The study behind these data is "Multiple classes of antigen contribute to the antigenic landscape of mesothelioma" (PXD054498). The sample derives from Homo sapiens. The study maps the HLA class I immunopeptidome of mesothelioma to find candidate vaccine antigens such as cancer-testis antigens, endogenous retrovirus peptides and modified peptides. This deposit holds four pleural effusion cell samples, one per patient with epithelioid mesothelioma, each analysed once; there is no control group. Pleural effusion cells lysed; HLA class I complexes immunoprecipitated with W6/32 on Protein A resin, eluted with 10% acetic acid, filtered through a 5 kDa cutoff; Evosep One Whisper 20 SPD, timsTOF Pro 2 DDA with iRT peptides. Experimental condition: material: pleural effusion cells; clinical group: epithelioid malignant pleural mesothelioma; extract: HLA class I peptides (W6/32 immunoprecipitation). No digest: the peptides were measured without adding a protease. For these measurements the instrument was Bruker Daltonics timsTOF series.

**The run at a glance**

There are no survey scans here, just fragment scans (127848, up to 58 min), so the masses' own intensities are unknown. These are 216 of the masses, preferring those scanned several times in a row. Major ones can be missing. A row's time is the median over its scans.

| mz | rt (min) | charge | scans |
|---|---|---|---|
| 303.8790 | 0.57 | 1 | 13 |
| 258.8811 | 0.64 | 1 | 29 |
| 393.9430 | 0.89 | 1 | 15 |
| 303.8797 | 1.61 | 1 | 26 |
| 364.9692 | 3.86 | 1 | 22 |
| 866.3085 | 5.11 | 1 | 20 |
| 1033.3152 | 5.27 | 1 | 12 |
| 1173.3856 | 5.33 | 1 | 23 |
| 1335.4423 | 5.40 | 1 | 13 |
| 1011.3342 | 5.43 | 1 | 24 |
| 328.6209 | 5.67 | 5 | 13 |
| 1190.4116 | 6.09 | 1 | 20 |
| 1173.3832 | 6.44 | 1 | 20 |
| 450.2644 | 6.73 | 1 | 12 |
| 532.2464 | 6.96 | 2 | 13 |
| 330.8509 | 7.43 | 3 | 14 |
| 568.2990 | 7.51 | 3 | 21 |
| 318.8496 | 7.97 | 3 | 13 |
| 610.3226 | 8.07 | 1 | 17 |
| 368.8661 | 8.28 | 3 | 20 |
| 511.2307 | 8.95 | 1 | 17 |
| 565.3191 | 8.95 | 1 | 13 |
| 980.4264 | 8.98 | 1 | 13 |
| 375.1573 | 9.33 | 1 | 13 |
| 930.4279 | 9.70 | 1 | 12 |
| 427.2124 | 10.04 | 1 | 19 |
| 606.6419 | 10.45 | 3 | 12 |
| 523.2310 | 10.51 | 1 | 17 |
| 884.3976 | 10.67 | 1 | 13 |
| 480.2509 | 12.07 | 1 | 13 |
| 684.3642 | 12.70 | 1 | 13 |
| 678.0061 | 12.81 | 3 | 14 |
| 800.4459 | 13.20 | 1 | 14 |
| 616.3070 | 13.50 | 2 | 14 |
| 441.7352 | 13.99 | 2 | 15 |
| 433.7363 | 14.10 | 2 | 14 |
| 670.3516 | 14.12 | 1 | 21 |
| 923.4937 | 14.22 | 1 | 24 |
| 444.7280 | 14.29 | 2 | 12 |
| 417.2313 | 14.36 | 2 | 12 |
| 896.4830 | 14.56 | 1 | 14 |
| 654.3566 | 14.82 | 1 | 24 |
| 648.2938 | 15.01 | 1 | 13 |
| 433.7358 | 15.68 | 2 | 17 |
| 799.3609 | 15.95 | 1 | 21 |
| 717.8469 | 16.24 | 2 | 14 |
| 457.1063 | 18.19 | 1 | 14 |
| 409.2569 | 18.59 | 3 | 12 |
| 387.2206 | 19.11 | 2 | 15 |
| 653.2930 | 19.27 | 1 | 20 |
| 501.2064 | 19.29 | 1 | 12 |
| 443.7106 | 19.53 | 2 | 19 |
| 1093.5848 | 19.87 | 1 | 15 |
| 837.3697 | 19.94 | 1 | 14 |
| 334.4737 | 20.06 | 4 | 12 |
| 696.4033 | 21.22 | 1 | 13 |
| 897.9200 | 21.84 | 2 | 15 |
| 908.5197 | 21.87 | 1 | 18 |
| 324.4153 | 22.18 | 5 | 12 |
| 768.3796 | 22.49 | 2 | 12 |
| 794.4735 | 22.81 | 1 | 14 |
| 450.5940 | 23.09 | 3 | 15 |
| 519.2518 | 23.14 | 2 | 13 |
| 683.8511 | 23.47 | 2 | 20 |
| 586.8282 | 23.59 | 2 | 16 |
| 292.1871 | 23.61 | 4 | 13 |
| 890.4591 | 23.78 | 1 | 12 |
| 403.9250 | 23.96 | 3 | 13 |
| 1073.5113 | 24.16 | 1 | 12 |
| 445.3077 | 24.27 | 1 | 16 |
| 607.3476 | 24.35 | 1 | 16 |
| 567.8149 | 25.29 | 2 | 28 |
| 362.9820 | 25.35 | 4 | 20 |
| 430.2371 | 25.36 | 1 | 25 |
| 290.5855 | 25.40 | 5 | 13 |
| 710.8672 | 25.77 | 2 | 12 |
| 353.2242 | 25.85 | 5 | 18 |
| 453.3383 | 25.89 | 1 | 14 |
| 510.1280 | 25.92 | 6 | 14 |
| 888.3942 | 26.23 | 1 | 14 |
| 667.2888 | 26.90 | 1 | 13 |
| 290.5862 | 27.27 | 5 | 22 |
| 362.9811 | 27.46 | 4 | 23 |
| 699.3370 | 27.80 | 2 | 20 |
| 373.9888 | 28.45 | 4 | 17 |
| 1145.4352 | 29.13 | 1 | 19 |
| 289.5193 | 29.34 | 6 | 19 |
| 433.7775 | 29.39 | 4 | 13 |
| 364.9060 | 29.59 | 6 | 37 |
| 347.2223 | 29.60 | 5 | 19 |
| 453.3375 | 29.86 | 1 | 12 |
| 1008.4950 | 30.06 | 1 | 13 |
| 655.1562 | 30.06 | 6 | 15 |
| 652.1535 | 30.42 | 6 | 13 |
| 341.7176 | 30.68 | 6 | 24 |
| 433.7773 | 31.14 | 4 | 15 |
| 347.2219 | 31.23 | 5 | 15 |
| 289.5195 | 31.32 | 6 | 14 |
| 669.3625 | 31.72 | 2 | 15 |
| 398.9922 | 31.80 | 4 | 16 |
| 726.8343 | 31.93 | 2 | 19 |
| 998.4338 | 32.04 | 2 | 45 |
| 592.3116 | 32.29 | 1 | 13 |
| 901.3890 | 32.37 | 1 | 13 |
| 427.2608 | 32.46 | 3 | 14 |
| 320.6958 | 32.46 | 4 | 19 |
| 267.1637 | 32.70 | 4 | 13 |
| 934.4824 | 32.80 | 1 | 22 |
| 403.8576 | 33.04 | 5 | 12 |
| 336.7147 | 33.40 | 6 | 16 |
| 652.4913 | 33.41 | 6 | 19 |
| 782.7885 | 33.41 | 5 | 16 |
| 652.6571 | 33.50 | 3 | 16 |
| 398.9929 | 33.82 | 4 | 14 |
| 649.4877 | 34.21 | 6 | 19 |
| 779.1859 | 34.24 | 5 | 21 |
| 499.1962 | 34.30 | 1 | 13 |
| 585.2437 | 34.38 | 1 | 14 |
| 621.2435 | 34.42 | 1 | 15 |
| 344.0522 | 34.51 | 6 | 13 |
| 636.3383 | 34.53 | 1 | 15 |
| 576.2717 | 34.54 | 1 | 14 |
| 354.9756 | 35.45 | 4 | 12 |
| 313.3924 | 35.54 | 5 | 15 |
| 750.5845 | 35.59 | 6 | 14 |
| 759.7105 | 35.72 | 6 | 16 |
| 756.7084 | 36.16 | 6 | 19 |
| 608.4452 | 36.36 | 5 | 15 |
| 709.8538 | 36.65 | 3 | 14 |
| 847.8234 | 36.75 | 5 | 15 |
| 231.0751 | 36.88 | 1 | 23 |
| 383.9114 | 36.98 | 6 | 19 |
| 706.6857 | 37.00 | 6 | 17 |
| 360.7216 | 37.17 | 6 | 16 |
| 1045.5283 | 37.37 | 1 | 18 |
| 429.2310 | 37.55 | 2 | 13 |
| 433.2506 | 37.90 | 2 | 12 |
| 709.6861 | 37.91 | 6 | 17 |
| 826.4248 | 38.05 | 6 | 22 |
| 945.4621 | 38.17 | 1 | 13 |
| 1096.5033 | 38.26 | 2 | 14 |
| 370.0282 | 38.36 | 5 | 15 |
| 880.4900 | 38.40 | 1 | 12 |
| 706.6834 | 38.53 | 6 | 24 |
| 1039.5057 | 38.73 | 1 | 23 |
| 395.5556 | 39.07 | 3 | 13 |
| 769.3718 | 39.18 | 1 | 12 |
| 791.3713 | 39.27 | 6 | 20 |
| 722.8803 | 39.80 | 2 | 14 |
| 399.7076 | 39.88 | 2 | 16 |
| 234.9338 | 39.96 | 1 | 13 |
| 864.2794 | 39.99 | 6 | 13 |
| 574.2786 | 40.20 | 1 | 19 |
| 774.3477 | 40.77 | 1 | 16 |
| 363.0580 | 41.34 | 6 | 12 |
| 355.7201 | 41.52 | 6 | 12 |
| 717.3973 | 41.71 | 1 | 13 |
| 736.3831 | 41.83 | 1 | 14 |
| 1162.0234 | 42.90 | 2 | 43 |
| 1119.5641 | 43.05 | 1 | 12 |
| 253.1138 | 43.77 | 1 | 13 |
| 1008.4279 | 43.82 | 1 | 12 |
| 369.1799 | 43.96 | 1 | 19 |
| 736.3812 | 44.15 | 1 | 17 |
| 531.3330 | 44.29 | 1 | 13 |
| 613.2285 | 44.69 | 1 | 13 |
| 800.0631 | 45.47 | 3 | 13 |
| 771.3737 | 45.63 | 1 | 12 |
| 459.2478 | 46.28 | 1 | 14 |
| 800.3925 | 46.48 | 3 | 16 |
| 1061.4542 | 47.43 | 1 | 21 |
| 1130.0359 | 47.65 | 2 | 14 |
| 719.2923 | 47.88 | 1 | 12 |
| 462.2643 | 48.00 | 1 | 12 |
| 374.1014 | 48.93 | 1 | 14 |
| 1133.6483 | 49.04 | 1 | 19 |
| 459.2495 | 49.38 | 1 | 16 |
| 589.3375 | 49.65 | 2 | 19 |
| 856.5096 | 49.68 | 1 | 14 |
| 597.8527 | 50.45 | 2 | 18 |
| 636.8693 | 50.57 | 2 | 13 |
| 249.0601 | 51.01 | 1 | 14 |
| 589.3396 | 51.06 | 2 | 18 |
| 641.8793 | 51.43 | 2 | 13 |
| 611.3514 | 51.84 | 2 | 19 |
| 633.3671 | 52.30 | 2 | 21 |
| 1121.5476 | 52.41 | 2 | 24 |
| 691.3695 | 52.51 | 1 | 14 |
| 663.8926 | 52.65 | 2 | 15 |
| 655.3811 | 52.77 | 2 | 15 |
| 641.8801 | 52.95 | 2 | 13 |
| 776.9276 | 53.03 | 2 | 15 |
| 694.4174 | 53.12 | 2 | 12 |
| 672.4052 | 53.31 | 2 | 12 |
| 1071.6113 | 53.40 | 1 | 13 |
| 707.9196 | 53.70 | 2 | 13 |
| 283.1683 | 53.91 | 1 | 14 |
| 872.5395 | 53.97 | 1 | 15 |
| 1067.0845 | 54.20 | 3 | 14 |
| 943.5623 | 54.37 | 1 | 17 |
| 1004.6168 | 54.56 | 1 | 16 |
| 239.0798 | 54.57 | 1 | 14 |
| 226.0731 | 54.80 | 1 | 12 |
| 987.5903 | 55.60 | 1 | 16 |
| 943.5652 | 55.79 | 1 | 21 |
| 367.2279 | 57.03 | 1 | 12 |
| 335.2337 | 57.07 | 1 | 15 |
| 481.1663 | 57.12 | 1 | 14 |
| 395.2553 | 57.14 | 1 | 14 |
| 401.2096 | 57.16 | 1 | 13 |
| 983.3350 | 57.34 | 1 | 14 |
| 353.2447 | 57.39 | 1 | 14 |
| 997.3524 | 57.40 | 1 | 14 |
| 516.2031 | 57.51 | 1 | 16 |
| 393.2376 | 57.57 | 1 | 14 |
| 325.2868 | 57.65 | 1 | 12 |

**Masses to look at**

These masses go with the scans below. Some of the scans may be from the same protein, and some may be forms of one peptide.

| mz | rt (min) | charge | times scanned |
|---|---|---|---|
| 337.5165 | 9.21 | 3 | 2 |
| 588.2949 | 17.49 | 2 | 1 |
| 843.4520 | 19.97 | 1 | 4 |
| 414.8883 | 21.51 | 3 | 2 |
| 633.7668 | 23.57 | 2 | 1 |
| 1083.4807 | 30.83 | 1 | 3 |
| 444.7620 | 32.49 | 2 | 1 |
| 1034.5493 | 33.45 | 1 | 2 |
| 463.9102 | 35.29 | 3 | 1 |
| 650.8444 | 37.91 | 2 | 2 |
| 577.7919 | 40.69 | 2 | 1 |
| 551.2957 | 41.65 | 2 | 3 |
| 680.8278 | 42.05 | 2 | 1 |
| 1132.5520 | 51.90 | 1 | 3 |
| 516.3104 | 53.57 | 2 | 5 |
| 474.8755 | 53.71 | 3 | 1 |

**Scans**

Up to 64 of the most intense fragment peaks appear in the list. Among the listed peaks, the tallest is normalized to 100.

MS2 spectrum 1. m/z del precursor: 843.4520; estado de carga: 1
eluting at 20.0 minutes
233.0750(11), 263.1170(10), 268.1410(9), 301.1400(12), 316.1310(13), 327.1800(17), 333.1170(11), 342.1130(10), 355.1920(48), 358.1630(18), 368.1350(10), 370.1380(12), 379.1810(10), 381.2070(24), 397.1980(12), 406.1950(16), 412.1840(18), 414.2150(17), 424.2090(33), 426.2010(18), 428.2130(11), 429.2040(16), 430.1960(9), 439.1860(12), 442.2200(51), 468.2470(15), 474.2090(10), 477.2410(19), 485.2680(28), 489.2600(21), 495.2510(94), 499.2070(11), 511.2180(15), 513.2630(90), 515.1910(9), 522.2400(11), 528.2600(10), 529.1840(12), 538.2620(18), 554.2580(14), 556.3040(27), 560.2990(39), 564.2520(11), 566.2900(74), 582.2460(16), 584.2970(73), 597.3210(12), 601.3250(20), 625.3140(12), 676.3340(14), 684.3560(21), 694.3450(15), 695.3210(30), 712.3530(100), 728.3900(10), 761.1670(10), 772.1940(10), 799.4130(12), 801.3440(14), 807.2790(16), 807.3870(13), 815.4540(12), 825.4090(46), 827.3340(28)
Proposed sequence: SPVASAAQL
Confidence: very strong
Other possibilities: none close
From: Serine/threonine-protein kinase SIK1 (SIK1, P57059)
Fragment annotation: 489.2600: y5, 560.2990: y6, 355.1920: b4, 442.2200: b5, 513.2630: b6, 584.2970: b7, 712.3530: b8, 424.2090: b5-18, 495.2510: b6-18, 566.2900: b7-18, 694.3450: b8-18, 695.3210: b8-17, 485.2680: a6, 556.3040: a7, 684.3560: a8, 358.1630: int. SAAQ

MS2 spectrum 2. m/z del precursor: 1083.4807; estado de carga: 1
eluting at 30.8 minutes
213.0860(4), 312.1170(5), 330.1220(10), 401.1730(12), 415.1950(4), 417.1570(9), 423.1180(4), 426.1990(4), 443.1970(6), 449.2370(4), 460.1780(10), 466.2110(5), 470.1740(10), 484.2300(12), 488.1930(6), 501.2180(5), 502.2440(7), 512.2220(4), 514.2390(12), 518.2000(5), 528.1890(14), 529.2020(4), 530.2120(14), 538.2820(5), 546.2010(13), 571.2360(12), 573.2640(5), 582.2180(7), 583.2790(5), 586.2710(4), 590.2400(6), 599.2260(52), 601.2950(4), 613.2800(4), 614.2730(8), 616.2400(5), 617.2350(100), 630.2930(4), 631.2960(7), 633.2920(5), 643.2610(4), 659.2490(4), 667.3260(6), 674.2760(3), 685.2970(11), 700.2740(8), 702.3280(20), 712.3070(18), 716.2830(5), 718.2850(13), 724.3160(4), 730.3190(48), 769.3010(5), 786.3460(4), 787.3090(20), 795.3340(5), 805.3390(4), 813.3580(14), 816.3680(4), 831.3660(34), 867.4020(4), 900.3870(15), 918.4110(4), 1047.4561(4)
Proposed sequence: SEAEEAITSF
Confidence: very strong
Other possibilities: none close
From: ELAV-like protein 1 (ELAVL1, Q15717)
Fragment annotation: 538.2820: y5, 667.3260: y6, 867.4020: y8, 417.1570: b4, 546.2010: b5, 617.2350: b6, 730.3190: b7, 831.3660: b8, 449.2370: y4-18, 528.1890: b5-18, 599.2260: b6-18, 712.3070: b7-18, 813.3580: b8-18, 900.3870: b9-18, 518.2000: a5, 702.3280: a7, 312.1170: int. EAE-18, 330.1220: int. EAE

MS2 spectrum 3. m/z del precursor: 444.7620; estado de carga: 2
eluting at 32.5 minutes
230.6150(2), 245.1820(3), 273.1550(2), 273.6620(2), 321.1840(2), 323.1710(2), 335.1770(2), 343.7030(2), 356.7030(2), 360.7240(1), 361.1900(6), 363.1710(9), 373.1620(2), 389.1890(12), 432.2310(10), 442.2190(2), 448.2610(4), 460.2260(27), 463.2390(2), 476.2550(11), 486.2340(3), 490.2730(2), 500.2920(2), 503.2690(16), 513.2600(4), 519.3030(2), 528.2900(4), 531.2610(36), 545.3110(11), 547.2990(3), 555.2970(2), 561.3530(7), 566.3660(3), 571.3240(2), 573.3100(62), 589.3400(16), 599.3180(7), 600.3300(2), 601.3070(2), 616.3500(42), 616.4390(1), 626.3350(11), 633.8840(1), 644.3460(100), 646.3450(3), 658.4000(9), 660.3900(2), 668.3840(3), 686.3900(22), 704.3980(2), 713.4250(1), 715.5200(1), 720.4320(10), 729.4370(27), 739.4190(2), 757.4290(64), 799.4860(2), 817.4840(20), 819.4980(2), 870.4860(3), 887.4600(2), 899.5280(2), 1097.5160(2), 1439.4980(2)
Proposed sequence: APGPHALLL
Confidence: very strong
Other possibilities: none close
From: GTPase IMAP family member 1 (GIMAP1, Q8WWP7)
Fragment annotation: 245.1820: y2, 566.3660: y5, 720.4320: y7, 360.7240: y7^2, 817.4840: y8, 323.1710: b4, 460.2260: b5, 230.6150: b5^2, 531.2610: b6, 644.3460: b7, 757.4290: b8, 442.2190: b5-18, 513.2600: b6-18, 626.3350: b7-18, 739.4190: b8-18, 432.2310: a5, 503.2690: a6, 616.3500: a7, 729.4370: a8, 363.1710: int. GPHA, 389.1890: int. PGPH, 573.3100: int. PGPHAL

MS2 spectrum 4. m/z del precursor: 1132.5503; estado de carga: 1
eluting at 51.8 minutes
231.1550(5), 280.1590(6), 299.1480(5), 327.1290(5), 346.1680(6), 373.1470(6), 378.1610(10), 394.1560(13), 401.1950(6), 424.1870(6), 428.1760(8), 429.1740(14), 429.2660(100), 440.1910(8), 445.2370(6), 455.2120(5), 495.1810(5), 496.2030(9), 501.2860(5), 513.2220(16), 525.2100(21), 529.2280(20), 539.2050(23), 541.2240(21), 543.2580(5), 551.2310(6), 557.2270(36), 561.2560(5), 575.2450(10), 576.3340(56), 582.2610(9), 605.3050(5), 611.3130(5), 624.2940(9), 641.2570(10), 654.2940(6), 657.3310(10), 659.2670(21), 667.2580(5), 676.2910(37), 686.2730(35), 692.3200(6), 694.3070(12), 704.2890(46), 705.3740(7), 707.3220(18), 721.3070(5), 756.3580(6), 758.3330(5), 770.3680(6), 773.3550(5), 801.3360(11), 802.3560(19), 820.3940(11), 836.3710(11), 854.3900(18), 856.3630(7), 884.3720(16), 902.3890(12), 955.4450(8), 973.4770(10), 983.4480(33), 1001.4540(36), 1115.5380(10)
Proposed sequence: YYTEFPTVL
Confidence: very strong
Other possibilities: none close
From: Histone acetyltransferase type B catalytic subunit (HAT1, O14929)
Fragment annotation: 429.2660: y4, 576.3340: y5, 705.3740: y6, 327.1290: b2, 428.1760: b3, 557.2270: b4, 704.2890: b5, 801.3360: b6, 902.3890: b7, 1001.4540: b8, 539.2050: b4-18, 686.2730: b5-18, 884.3720: b7-18, 983.4480: b8-18, 529.2280: a4, 676.2910: a5, 1115.5380: precursor-17, 346.1680: int. FPT, 378.1610: int. TEF, 394.1560: int. YTE, 445.2370: int. FPTV, 541.2240: int. YTEF

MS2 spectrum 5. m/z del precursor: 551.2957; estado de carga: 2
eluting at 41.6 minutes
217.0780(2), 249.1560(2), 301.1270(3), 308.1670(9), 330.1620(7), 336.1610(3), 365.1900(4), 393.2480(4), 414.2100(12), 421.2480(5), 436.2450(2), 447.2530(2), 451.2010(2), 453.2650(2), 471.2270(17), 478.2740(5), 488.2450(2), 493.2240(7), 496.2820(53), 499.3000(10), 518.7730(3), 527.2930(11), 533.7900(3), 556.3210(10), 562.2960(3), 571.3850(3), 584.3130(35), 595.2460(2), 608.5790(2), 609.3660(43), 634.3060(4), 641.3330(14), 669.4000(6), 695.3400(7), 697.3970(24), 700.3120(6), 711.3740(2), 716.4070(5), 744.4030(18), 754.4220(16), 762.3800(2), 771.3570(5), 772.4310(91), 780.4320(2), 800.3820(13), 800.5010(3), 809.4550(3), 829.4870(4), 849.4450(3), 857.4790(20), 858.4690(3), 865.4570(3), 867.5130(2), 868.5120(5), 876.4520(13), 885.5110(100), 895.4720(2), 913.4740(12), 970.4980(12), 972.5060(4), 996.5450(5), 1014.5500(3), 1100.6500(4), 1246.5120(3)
Proposed sequence: SEIYIHGLGL
Confidence: very strong
Other possibilities: none close
From: Ribonuclease P protein subunit p20 (POP7, O75817)
Fragment annotation: 496.2820: y5, 609.3660: y6, 772.4310: y7, 885.5110: y8, 1014.5500: y9, 217.0780: b2, 330.1620: b3, 493.2240: b4, 800.3820: b7, 913.4740: b8, 970.4980: b9, 996.5450: y9-18, 308.1670: int. IHG, 365.1900: int. HGLG, 414.2100: int. YIH, 421.2480: int. IHGL, 471.2270: int. YIHG, 527.2930: int. IYIH

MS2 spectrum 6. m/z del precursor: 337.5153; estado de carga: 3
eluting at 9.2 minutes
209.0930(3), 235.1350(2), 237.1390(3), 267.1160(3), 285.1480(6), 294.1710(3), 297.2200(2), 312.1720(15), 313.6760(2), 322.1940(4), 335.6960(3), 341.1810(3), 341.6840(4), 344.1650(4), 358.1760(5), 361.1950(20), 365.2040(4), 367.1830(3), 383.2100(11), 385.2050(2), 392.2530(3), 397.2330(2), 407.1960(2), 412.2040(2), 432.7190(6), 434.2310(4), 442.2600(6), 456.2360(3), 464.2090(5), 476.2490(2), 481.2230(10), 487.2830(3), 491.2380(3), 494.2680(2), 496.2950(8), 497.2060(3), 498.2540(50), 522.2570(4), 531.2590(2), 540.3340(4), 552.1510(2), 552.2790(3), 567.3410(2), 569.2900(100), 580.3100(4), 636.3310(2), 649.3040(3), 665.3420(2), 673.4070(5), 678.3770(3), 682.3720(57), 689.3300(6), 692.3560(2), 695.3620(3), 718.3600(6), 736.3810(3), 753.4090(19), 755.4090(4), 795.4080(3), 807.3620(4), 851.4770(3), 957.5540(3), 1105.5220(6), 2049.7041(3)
Proposed sequence: KEALAHRW
Confidence: strong
Other possibilities: none close
From: Transcription factor PU.1 (SPI1, P17947)
Fragment annotation: 361.1950: y2, 498.2540: y3, 569.2900: y4, 285.1480: y4^2, 682.3720: y5, 753.4090: y6, 442.2600: b4, 344.1650: y2-17, 481.2230: y3-17, 665.3420: y5-17, 736.3810: y6-17, 432.7190: y7-18^2, 365.2040: int. AHR, 385.2050: int. EALA

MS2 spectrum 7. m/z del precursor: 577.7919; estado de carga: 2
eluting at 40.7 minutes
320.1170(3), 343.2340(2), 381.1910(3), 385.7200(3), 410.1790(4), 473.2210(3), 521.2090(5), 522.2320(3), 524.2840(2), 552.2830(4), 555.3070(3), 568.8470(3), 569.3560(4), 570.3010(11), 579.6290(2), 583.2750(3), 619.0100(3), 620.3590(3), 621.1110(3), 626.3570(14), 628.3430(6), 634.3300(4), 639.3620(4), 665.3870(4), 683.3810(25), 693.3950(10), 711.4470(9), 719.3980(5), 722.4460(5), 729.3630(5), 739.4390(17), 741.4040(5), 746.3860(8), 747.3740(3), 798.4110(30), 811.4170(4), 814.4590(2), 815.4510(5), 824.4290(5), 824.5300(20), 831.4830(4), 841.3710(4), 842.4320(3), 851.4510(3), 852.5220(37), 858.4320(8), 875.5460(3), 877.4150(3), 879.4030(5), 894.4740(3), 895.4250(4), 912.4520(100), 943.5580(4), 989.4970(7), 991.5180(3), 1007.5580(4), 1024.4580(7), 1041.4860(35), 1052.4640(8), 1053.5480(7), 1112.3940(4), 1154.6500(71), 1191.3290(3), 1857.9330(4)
Proposed sequence: LENDIRTFF
Confidence: very strong
Other possibilities: none close
From: Histone acetyltransferase type B catalytic subunit (HAT1, O14929)
Fragment annotation: 570.3010: y4, 683.3810: y5, 798.4110: y6, 912.4520: y7, 1041.4860: y8, 842.4320: b7, 989.4970: b8, 552.2830: y4-18, 895.4250: y7-17, 1024.4580: y8-17, 824.4290: b7-18

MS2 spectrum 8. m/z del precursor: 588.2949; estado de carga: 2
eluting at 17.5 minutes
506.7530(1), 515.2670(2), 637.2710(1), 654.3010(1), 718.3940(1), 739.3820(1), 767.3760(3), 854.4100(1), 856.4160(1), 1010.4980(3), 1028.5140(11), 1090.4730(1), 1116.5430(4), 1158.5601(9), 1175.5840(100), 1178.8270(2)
Proposed sequence: RYYGNISRF
Confidence: strong
Other possibilities: none close
From: Histone-lysine N-methyltransferase EHMT2 (EHMT2, Q96KQ7)
Fragment annotation: 856.4160: y7, 654.3010: b5, 767.3760: b6, 854.4100: b7, 1010.4980: b8, 637.2710: b5-17, 739.3820: a6, 1175.5840: precursor

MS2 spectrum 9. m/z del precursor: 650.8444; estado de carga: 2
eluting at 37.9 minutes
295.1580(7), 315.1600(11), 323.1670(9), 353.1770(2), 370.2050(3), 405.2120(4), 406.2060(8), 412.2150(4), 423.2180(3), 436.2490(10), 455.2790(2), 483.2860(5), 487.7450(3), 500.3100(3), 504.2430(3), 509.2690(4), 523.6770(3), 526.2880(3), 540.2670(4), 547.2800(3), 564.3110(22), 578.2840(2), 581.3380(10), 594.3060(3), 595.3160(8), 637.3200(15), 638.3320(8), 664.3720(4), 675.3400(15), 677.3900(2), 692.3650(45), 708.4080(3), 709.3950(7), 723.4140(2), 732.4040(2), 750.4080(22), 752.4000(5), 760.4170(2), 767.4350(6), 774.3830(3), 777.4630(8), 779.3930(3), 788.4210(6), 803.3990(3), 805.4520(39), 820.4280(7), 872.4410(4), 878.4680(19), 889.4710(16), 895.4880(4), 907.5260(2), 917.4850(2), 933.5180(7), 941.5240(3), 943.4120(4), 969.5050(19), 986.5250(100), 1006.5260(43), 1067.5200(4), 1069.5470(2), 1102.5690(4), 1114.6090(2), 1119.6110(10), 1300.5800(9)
Proposed sequence: SVQPPQLQQLY
Confidence: very strong
Other possibilities: none close
From: Transcription factor PU.1 (SPI1, P17947)
Fragment annotation: 295.1580: y2, 423.2180: y3, 664.3720: y5, 889.4710: y7, 986.5250: y8, 315.1600: b3, 412.2150: b4, 509.2690: b5, 637.3200: b6, 750.4080: b7, 878.4680: b8, 1006.5260: b9, 1119.6110: b10, 405.2120: y3-18, 872.4410: y7-17, 969.5050: y8-17, 732.4040: b7-18, 1102.5690: b10-17, 323.1670: int. QPP, 370.2050: int. QLQ, 436.2490: int. PPQL, 483.2860: int. LQQL, 564.3110: int. PPQLQ, 595.3160: int. PQLQQ, 692.3650: int. PPQLQQ, 708.4080: int. PQLQQL, 638.3320: b6 M+1

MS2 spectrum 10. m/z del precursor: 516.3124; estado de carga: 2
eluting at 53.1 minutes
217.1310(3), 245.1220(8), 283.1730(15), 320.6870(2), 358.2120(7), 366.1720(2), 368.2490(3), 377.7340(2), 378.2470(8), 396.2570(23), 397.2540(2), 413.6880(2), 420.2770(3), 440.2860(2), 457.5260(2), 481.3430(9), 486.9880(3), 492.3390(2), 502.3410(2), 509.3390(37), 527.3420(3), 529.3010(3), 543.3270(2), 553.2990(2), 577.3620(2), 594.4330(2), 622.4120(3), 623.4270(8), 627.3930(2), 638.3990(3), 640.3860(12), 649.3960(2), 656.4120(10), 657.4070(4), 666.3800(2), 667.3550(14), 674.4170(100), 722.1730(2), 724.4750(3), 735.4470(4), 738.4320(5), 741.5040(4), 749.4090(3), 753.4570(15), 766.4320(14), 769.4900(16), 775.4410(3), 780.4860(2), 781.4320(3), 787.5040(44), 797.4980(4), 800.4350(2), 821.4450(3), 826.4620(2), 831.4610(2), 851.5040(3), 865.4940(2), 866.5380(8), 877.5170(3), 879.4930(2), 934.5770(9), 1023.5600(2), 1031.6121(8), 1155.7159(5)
Proposed sequence: PFLPGKILF
Confidence: very strong
Other possibilities: none close
From: SH3 and PX domain-containing protein 2B (SH3PXD2B, A1X283) (or a close relative)
Fragment annotation: 577.3620: y5, 674.4170: y6, 787.5040: y7, 934.5770: y8, 245.1220: b2, 358.2120: b3, 640.3860: b6, 320.6870: b6^2, 753.4570: b7, 866.5380: b8, 502.3410: y4-18, 657.4070: y6-17, 735.4470: b7-18, 217.1310: a2, 1031.6121: precursor, 283.1730: int. PGK, 396.2570: int. LPGK, 509.3390: int. PGKIL, 397.2540: int. LPGK M+1

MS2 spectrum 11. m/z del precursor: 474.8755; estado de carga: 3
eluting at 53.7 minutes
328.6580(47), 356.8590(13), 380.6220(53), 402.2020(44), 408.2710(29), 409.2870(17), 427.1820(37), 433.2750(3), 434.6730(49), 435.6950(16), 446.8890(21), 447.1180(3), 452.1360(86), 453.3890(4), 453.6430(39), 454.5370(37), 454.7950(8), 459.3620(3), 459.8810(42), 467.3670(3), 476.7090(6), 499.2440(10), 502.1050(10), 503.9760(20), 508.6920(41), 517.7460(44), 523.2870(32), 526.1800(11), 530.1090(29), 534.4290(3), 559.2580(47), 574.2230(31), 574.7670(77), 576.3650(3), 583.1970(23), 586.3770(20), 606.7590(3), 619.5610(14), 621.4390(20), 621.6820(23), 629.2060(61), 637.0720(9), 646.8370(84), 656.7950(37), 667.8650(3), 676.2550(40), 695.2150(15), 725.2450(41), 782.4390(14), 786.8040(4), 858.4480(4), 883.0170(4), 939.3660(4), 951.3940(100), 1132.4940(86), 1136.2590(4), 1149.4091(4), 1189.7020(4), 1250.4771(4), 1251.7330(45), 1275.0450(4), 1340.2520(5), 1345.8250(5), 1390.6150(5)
Proposed sequence: none found

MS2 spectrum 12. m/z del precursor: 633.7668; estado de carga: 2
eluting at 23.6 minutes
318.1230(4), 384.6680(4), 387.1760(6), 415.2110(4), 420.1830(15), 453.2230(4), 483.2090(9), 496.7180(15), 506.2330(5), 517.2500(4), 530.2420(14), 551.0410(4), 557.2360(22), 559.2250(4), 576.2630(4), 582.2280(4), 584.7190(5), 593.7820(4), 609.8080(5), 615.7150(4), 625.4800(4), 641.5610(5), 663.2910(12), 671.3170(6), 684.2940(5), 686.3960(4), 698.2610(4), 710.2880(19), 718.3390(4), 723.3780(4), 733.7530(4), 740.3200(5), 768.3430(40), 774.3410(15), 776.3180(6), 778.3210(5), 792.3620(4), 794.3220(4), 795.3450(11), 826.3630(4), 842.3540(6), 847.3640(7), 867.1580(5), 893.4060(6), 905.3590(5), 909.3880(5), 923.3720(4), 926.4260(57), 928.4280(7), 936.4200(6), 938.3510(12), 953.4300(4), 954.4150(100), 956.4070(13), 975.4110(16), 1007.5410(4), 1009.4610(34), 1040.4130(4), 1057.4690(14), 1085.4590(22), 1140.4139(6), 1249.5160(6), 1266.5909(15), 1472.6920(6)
Proposed sequence: YQQHPNWMY
Confidence: very strong
Other possibilities: none close
From: Epithelial sodium channel subunit gamma (SCNN1G, P51170)
Fragment annotation: 710.2880: y5, 847.3640: y6, 975.4110: y7, 420.1830: b3, 557.2360: b4, 768.3430: b6, 384.6680: b6^2, 954.4150: b7, 1085.4590: b8, 936.4200: b7-18, 926.4260: a7, 1057.4690: a8

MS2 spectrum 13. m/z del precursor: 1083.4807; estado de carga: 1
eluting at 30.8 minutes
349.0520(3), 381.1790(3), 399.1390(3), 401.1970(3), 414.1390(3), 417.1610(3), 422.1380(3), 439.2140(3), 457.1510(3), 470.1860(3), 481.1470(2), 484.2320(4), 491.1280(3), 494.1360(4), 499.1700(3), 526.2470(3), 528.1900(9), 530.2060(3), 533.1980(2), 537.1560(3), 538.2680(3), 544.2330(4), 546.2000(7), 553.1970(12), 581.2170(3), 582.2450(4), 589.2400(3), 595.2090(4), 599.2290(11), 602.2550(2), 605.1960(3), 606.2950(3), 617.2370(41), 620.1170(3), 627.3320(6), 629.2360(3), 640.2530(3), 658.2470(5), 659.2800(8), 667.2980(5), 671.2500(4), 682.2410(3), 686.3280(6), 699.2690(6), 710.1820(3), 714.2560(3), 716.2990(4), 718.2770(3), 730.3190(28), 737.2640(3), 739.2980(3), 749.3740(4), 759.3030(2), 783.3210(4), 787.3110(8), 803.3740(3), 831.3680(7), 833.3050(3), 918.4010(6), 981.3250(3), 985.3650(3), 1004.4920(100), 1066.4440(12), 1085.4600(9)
The same precursor as scan 2 and at about the same time. Shared peaks include that scan's b4, b5, b6, b7 and b8.
Proposed sequence: SEAEEAITSF
Confidence: very strong
Other possibilities: none close
From: ELAV-like protein 1 (ELAVL1, Q15717)
Fragment annotation: 417.1610: b4, 546.2000: b5, 617.2370: b6, 730.3190: b7, 831.3680: b8, 918.4010: b9, 528.1900: b5-18, 599.2290: b6-18, 589.2400: a6, 803.3740: a8, 1066.4440: precursor-17

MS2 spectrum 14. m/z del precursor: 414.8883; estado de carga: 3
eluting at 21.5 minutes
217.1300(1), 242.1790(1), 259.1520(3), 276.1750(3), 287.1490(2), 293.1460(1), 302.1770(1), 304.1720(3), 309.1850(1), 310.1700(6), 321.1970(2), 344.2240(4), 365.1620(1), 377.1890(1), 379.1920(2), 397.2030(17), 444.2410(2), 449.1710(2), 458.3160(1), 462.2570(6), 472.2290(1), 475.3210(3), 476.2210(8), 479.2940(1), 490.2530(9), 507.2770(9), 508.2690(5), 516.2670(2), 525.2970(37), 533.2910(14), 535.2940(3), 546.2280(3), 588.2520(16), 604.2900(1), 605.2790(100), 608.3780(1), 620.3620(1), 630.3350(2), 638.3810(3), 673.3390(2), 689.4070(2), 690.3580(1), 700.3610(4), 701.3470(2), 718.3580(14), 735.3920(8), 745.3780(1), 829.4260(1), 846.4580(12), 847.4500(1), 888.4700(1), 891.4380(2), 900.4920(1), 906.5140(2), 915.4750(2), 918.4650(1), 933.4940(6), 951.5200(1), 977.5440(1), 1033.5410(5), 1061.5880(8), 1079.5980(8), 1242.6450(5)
Proposed sequence: RFWDIKSKY
Confidence: very strong
Other possibilities: none close
From: Histone-lysine N-methyltransferase EHMT2 (EHMT2, Q96KQ7)
Fragment annotation: 310.1700: y2, 397.2030: y3, 525.2970: y4, 638.3810: y5, 304.1720: b2, 490.2530: b3, 605.2790: b4, 718.3580: b5, 846.4580: b6, 933.4940: b7, 1061.5880: b8, 293.1460: y2-17, 379.1920: y3-18, 507.2770: y4-18, 508.2690: y4-17, 620.3620: y5-18, 735.3920: y6-18, 287.1490: b2-17, 588.2520: b4-17, 700.3610: b5-18, 701.3470: b5-17, 829.4260: b6-17, 915.4750: b7-18, 276.1750: a2, 462.2570: a3, 690.3580: a5, 1242.6450: precursor, 344.2240: int. KSK, 444.2410: int. DIKS, 449.1710: int. FWD, 847.4500: b6 M+1

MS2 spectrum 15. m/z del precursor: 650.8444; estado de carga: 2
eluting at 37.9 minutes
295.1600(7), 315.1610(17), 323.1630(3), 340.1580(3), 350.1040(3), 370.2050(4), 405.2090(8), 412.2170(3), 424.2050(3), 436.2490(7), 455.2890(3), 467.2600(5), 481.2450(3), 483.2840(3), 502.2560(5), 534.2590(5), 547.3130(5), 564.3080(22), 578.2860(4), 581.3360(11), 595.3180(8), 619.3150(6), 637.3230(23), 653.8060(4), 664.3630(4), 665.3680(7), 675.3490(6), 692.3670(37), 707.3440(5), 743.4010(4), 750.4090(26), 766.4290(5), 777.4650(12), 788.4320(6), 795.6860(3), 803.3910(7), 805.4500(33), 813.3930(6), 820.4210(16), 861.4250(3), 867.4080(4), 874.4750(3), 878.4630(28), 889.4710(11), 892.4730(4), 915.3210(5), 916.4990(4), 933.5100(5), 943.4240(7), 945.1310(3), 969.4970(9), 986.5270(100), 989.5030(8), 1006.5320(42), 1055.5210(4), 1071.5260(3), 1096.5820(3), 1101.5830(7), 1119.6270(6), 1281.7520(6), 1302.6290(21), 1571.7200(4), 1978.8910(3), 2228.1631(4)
The same precursor as scan 9 and at about the same time. The peaks in common include that scan's b7, b8, b9, b10, y2, y5, y7 and y8.
Proposed sequence: SVQPPQLQQLY
Confidence: very strong
Other possibilities: none close
From: Transcription factor PU.1 (SPI1, P17947)
Fragment annotation: 295.1600: y2, 664.3630: y5, 889.4710: y7, 986.5270: y8, 315.1610: b3, 412.2170: b4, 637.3230: b6, 750.4090: b7, 878.4630: b8, 1006.5320: b9, 1119.6270: b10, 405.2090: y3-18, 534.2590: y4-17, 969.4970: y8-17, 619.3150: b6-18, 861.4250: b8-17, 989.5030: b9-17, 1101.5830: b10-18, 370.2050: int. QLQ, 436.2490: int. PPQL, 467.2600: int. PQLQ, 483.2840: int. LQQL, 564.3080: int. PPQLQ, 595.3180: int. PQLQQ, 692.3670: int. PPQLQQ

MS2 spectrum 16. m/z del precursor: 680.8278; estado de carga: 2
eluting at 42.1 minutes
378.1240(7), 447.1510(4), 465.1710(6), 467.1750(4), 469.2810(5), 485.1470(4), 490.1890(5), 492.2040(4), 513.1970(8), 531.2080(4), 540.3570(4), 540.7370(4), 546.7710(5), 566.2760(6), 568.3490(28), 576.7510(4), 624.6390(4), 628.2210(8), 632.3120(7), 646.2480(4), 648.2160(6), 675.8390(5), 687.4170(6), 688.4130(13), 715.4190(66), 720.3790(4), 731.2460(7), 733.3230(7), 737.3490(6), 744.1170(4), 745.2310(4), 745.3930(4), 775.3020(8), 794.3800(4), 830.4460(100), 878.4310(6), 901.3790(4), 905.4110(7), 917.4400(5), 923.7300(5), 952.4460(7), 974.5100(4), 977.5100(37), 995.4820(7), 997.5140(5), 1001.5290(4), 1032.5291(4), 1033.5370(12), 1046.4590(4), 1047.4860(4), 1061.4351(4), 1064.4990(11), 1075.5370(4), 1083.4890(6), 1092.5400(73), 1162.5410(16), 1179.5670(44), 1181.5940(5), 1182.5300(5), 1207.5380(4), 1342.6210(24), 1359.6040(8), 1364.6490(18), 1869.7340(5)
Proposed sequence: VVRNVFDFDSY
Confidence: very strong
Other possibilities: none close
From: von Willebrand factor A domain-containing protein 8 (VWA8, A3KMH1)
Fragment annotation: 531.2080: y4, 469.2810: b4, 568.3490: b5, 715.4190: b6, 830.4460: b7, 977.5100: b8, 1092.5400: b9, 546.7710: b9^2, 1179.5670: b10, 513.1970: y4-18, 628.2210: y5-18, 775.3020: y6-18, 540.3570: a5, 687.4170: a6, 378.1240: int. DFD

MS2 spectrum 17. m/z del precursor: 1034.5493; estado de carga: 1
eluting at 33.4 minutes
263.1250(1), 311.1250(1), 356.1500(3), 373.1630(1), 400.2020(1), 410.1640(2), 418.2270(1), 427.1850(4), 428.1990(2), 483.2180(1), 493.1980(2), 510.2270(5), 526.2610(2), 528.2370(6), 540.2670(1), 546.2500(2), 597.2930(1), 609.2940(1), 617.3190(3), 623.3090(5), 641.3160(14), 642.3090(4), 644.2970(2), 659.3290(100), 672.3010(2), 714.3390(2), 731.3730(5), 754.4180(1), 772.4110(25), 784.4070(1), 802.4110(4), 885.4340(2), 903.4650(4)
Proposed sequence: VYIPGSNATL
Confidence: very strong
Other possibilities: none close
From: Protocadherin gamma-A1 (PCDHGA1, Q9Y5H4) (or a close relative)
Fragment annotation: 418.2270: y4, 659.3290: y7, 772.4110: y8, 617.3190: b6, 731.3730: b7, 802.4110: b8, 903.4650: b9, 641.3160: y7-18, 642.3090: y7-17, 754.4180: y8-18, 714.3390: b7-17, 784.4070: b8-18, 885.4340: b9-18, 356.1500: int. PGSN, 427.1850: int. PGSNA, 528.2370: int. PGSNAT

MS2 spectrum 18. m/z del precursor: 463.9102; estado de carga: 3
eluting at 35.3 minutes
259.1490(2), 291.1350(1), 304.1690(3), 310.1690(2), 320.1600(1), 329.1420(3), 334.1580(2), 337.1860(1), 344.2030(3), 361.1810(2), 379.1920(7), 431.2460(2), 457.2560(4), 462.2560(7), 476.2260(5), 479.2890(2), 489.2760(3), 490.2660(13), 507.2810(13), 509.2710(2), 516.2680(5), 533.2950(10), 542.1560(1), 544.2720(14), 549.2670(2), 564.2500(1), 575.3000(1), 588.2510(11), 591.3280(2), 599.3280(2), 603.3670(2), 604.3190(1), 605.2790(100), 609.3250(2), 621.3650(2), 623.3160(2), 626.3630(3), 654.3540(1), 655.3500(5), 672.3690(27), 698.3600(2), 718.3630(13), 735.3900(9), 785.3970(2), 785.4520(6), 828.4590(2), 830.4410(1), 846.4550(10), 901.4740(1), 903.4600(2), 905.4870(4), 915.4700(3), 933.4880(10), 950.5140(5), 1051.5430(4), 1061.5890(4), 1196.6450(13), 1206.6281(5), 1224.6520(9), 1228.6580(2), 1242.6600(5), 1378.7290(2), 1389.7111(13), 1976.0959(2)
Relative to scan 14, this peptide measures about 147.07 Da heavier. The peaks in common include that scan's b2, b4, b5, b6, b7 and b8. Shifted by that mass: scan 14's y3 to 544.2720 (y4 here), y4 to 672.3690 (y5 here), y5 to 785.4520 (y6 here).
Proposed sequence: RFWDIKSKYF
Confidence: very strong
Other possibilities: none close
From: Histone-lysine N-methyltransferase EHMT2 (EHMT2, Q96KQ7)
Fragment annotation: 329.1420: y2, 544.2720: y4, 672.3690: y5, 785.4520: y6, 304.1690: b2, 605.2790: b4, 718.3630: b5, 846.4550: b6, 933.4880: b7, 1061.5890: b8, 1224.6520: b9, 654.3540: y5-18, 655.3500: y5-17, 588.2510: b4-17, 828.4590: b6-18, 915.4700: b7-18, 1206.6281: b9-18, 604.3190: b9-17^2, 462.2560: a3, 905.4870: a7, 1196.6450: a9, 1389.7111: precursor, 334.1580: int. FW, 361.1810: int. SKY-18, 379.1920: int. SKY

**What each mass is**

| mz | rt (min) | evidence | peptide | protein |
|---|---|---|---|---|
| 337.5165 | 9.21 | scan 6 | KEALAHRW | SPI1 |
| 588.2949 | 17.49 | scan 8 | RYYGNISRF | EHMT2 |
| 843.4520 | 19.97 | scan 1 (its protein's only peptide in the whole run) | SPVASAAQL | SIK1 (rests on one peptide) |
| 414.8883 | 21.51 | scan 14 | RFWDIKSKY | EHMT2 |
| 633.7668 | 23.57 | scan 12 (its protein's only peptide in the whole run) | YQQHPNWMY | SCNN1G (rests on one peptide) |
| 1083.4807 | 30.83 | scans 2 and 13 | SEAEEAITSF | ELAVL1 |
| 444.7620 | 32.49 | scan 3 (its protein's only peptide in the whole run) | APGPHALLL | GIMAP1 (rests on one peptide) |
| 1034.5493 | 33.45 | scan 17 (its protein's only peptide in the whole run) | VYIPGSNATL | PCDHGA1 (or a close relative) (rests on one peptide) |
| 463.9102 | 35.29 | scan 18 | RFWDIKSKYF | EHMT2 |
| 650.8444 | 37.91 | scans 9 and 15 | SVQPPQLQQLY | SPI1 |
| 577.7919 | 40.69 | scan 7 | LENDIRTFF | HAT1 |
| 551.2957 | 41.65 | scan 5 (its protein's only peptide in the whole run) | SEIYIHGLGL | POP7 (rests on one peptide) |
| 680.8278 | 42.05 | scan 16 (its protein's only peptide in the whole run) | VVRNVFDFDSY | VWA8 (rests on one peptide) |
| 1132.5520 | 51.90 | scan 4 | YYTEFPTVL | HAT1 |
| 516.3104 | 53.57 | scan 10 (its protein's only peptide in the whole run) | PFLPGKILF | SH3PXD2B (or a close relative) (rests on one peptide) |
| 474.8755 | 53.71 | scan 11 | unassigned | - |

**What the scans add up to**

- Scans 4 and 7: 2 peptides of Histone acetyltransferase type B catalytic subunit (HAT1, O14929). These scans cover residues 44-52 and 263-271 of its 419 residues.
- Scans 6, 9 and 15: 2 peptides of Transcription factor PU.1 (SPI1, P17947). These scans cover residues 75-85 and 206-213 of its 270 residues.
- Scans 8, 14 and 18: 3 peptides of Histone-lysine N-methyltransferase EHMT2 (EHMT2, Q96KQ7). These scans cover residues 1102-1110 and 1157-1166 of its 1210 residues.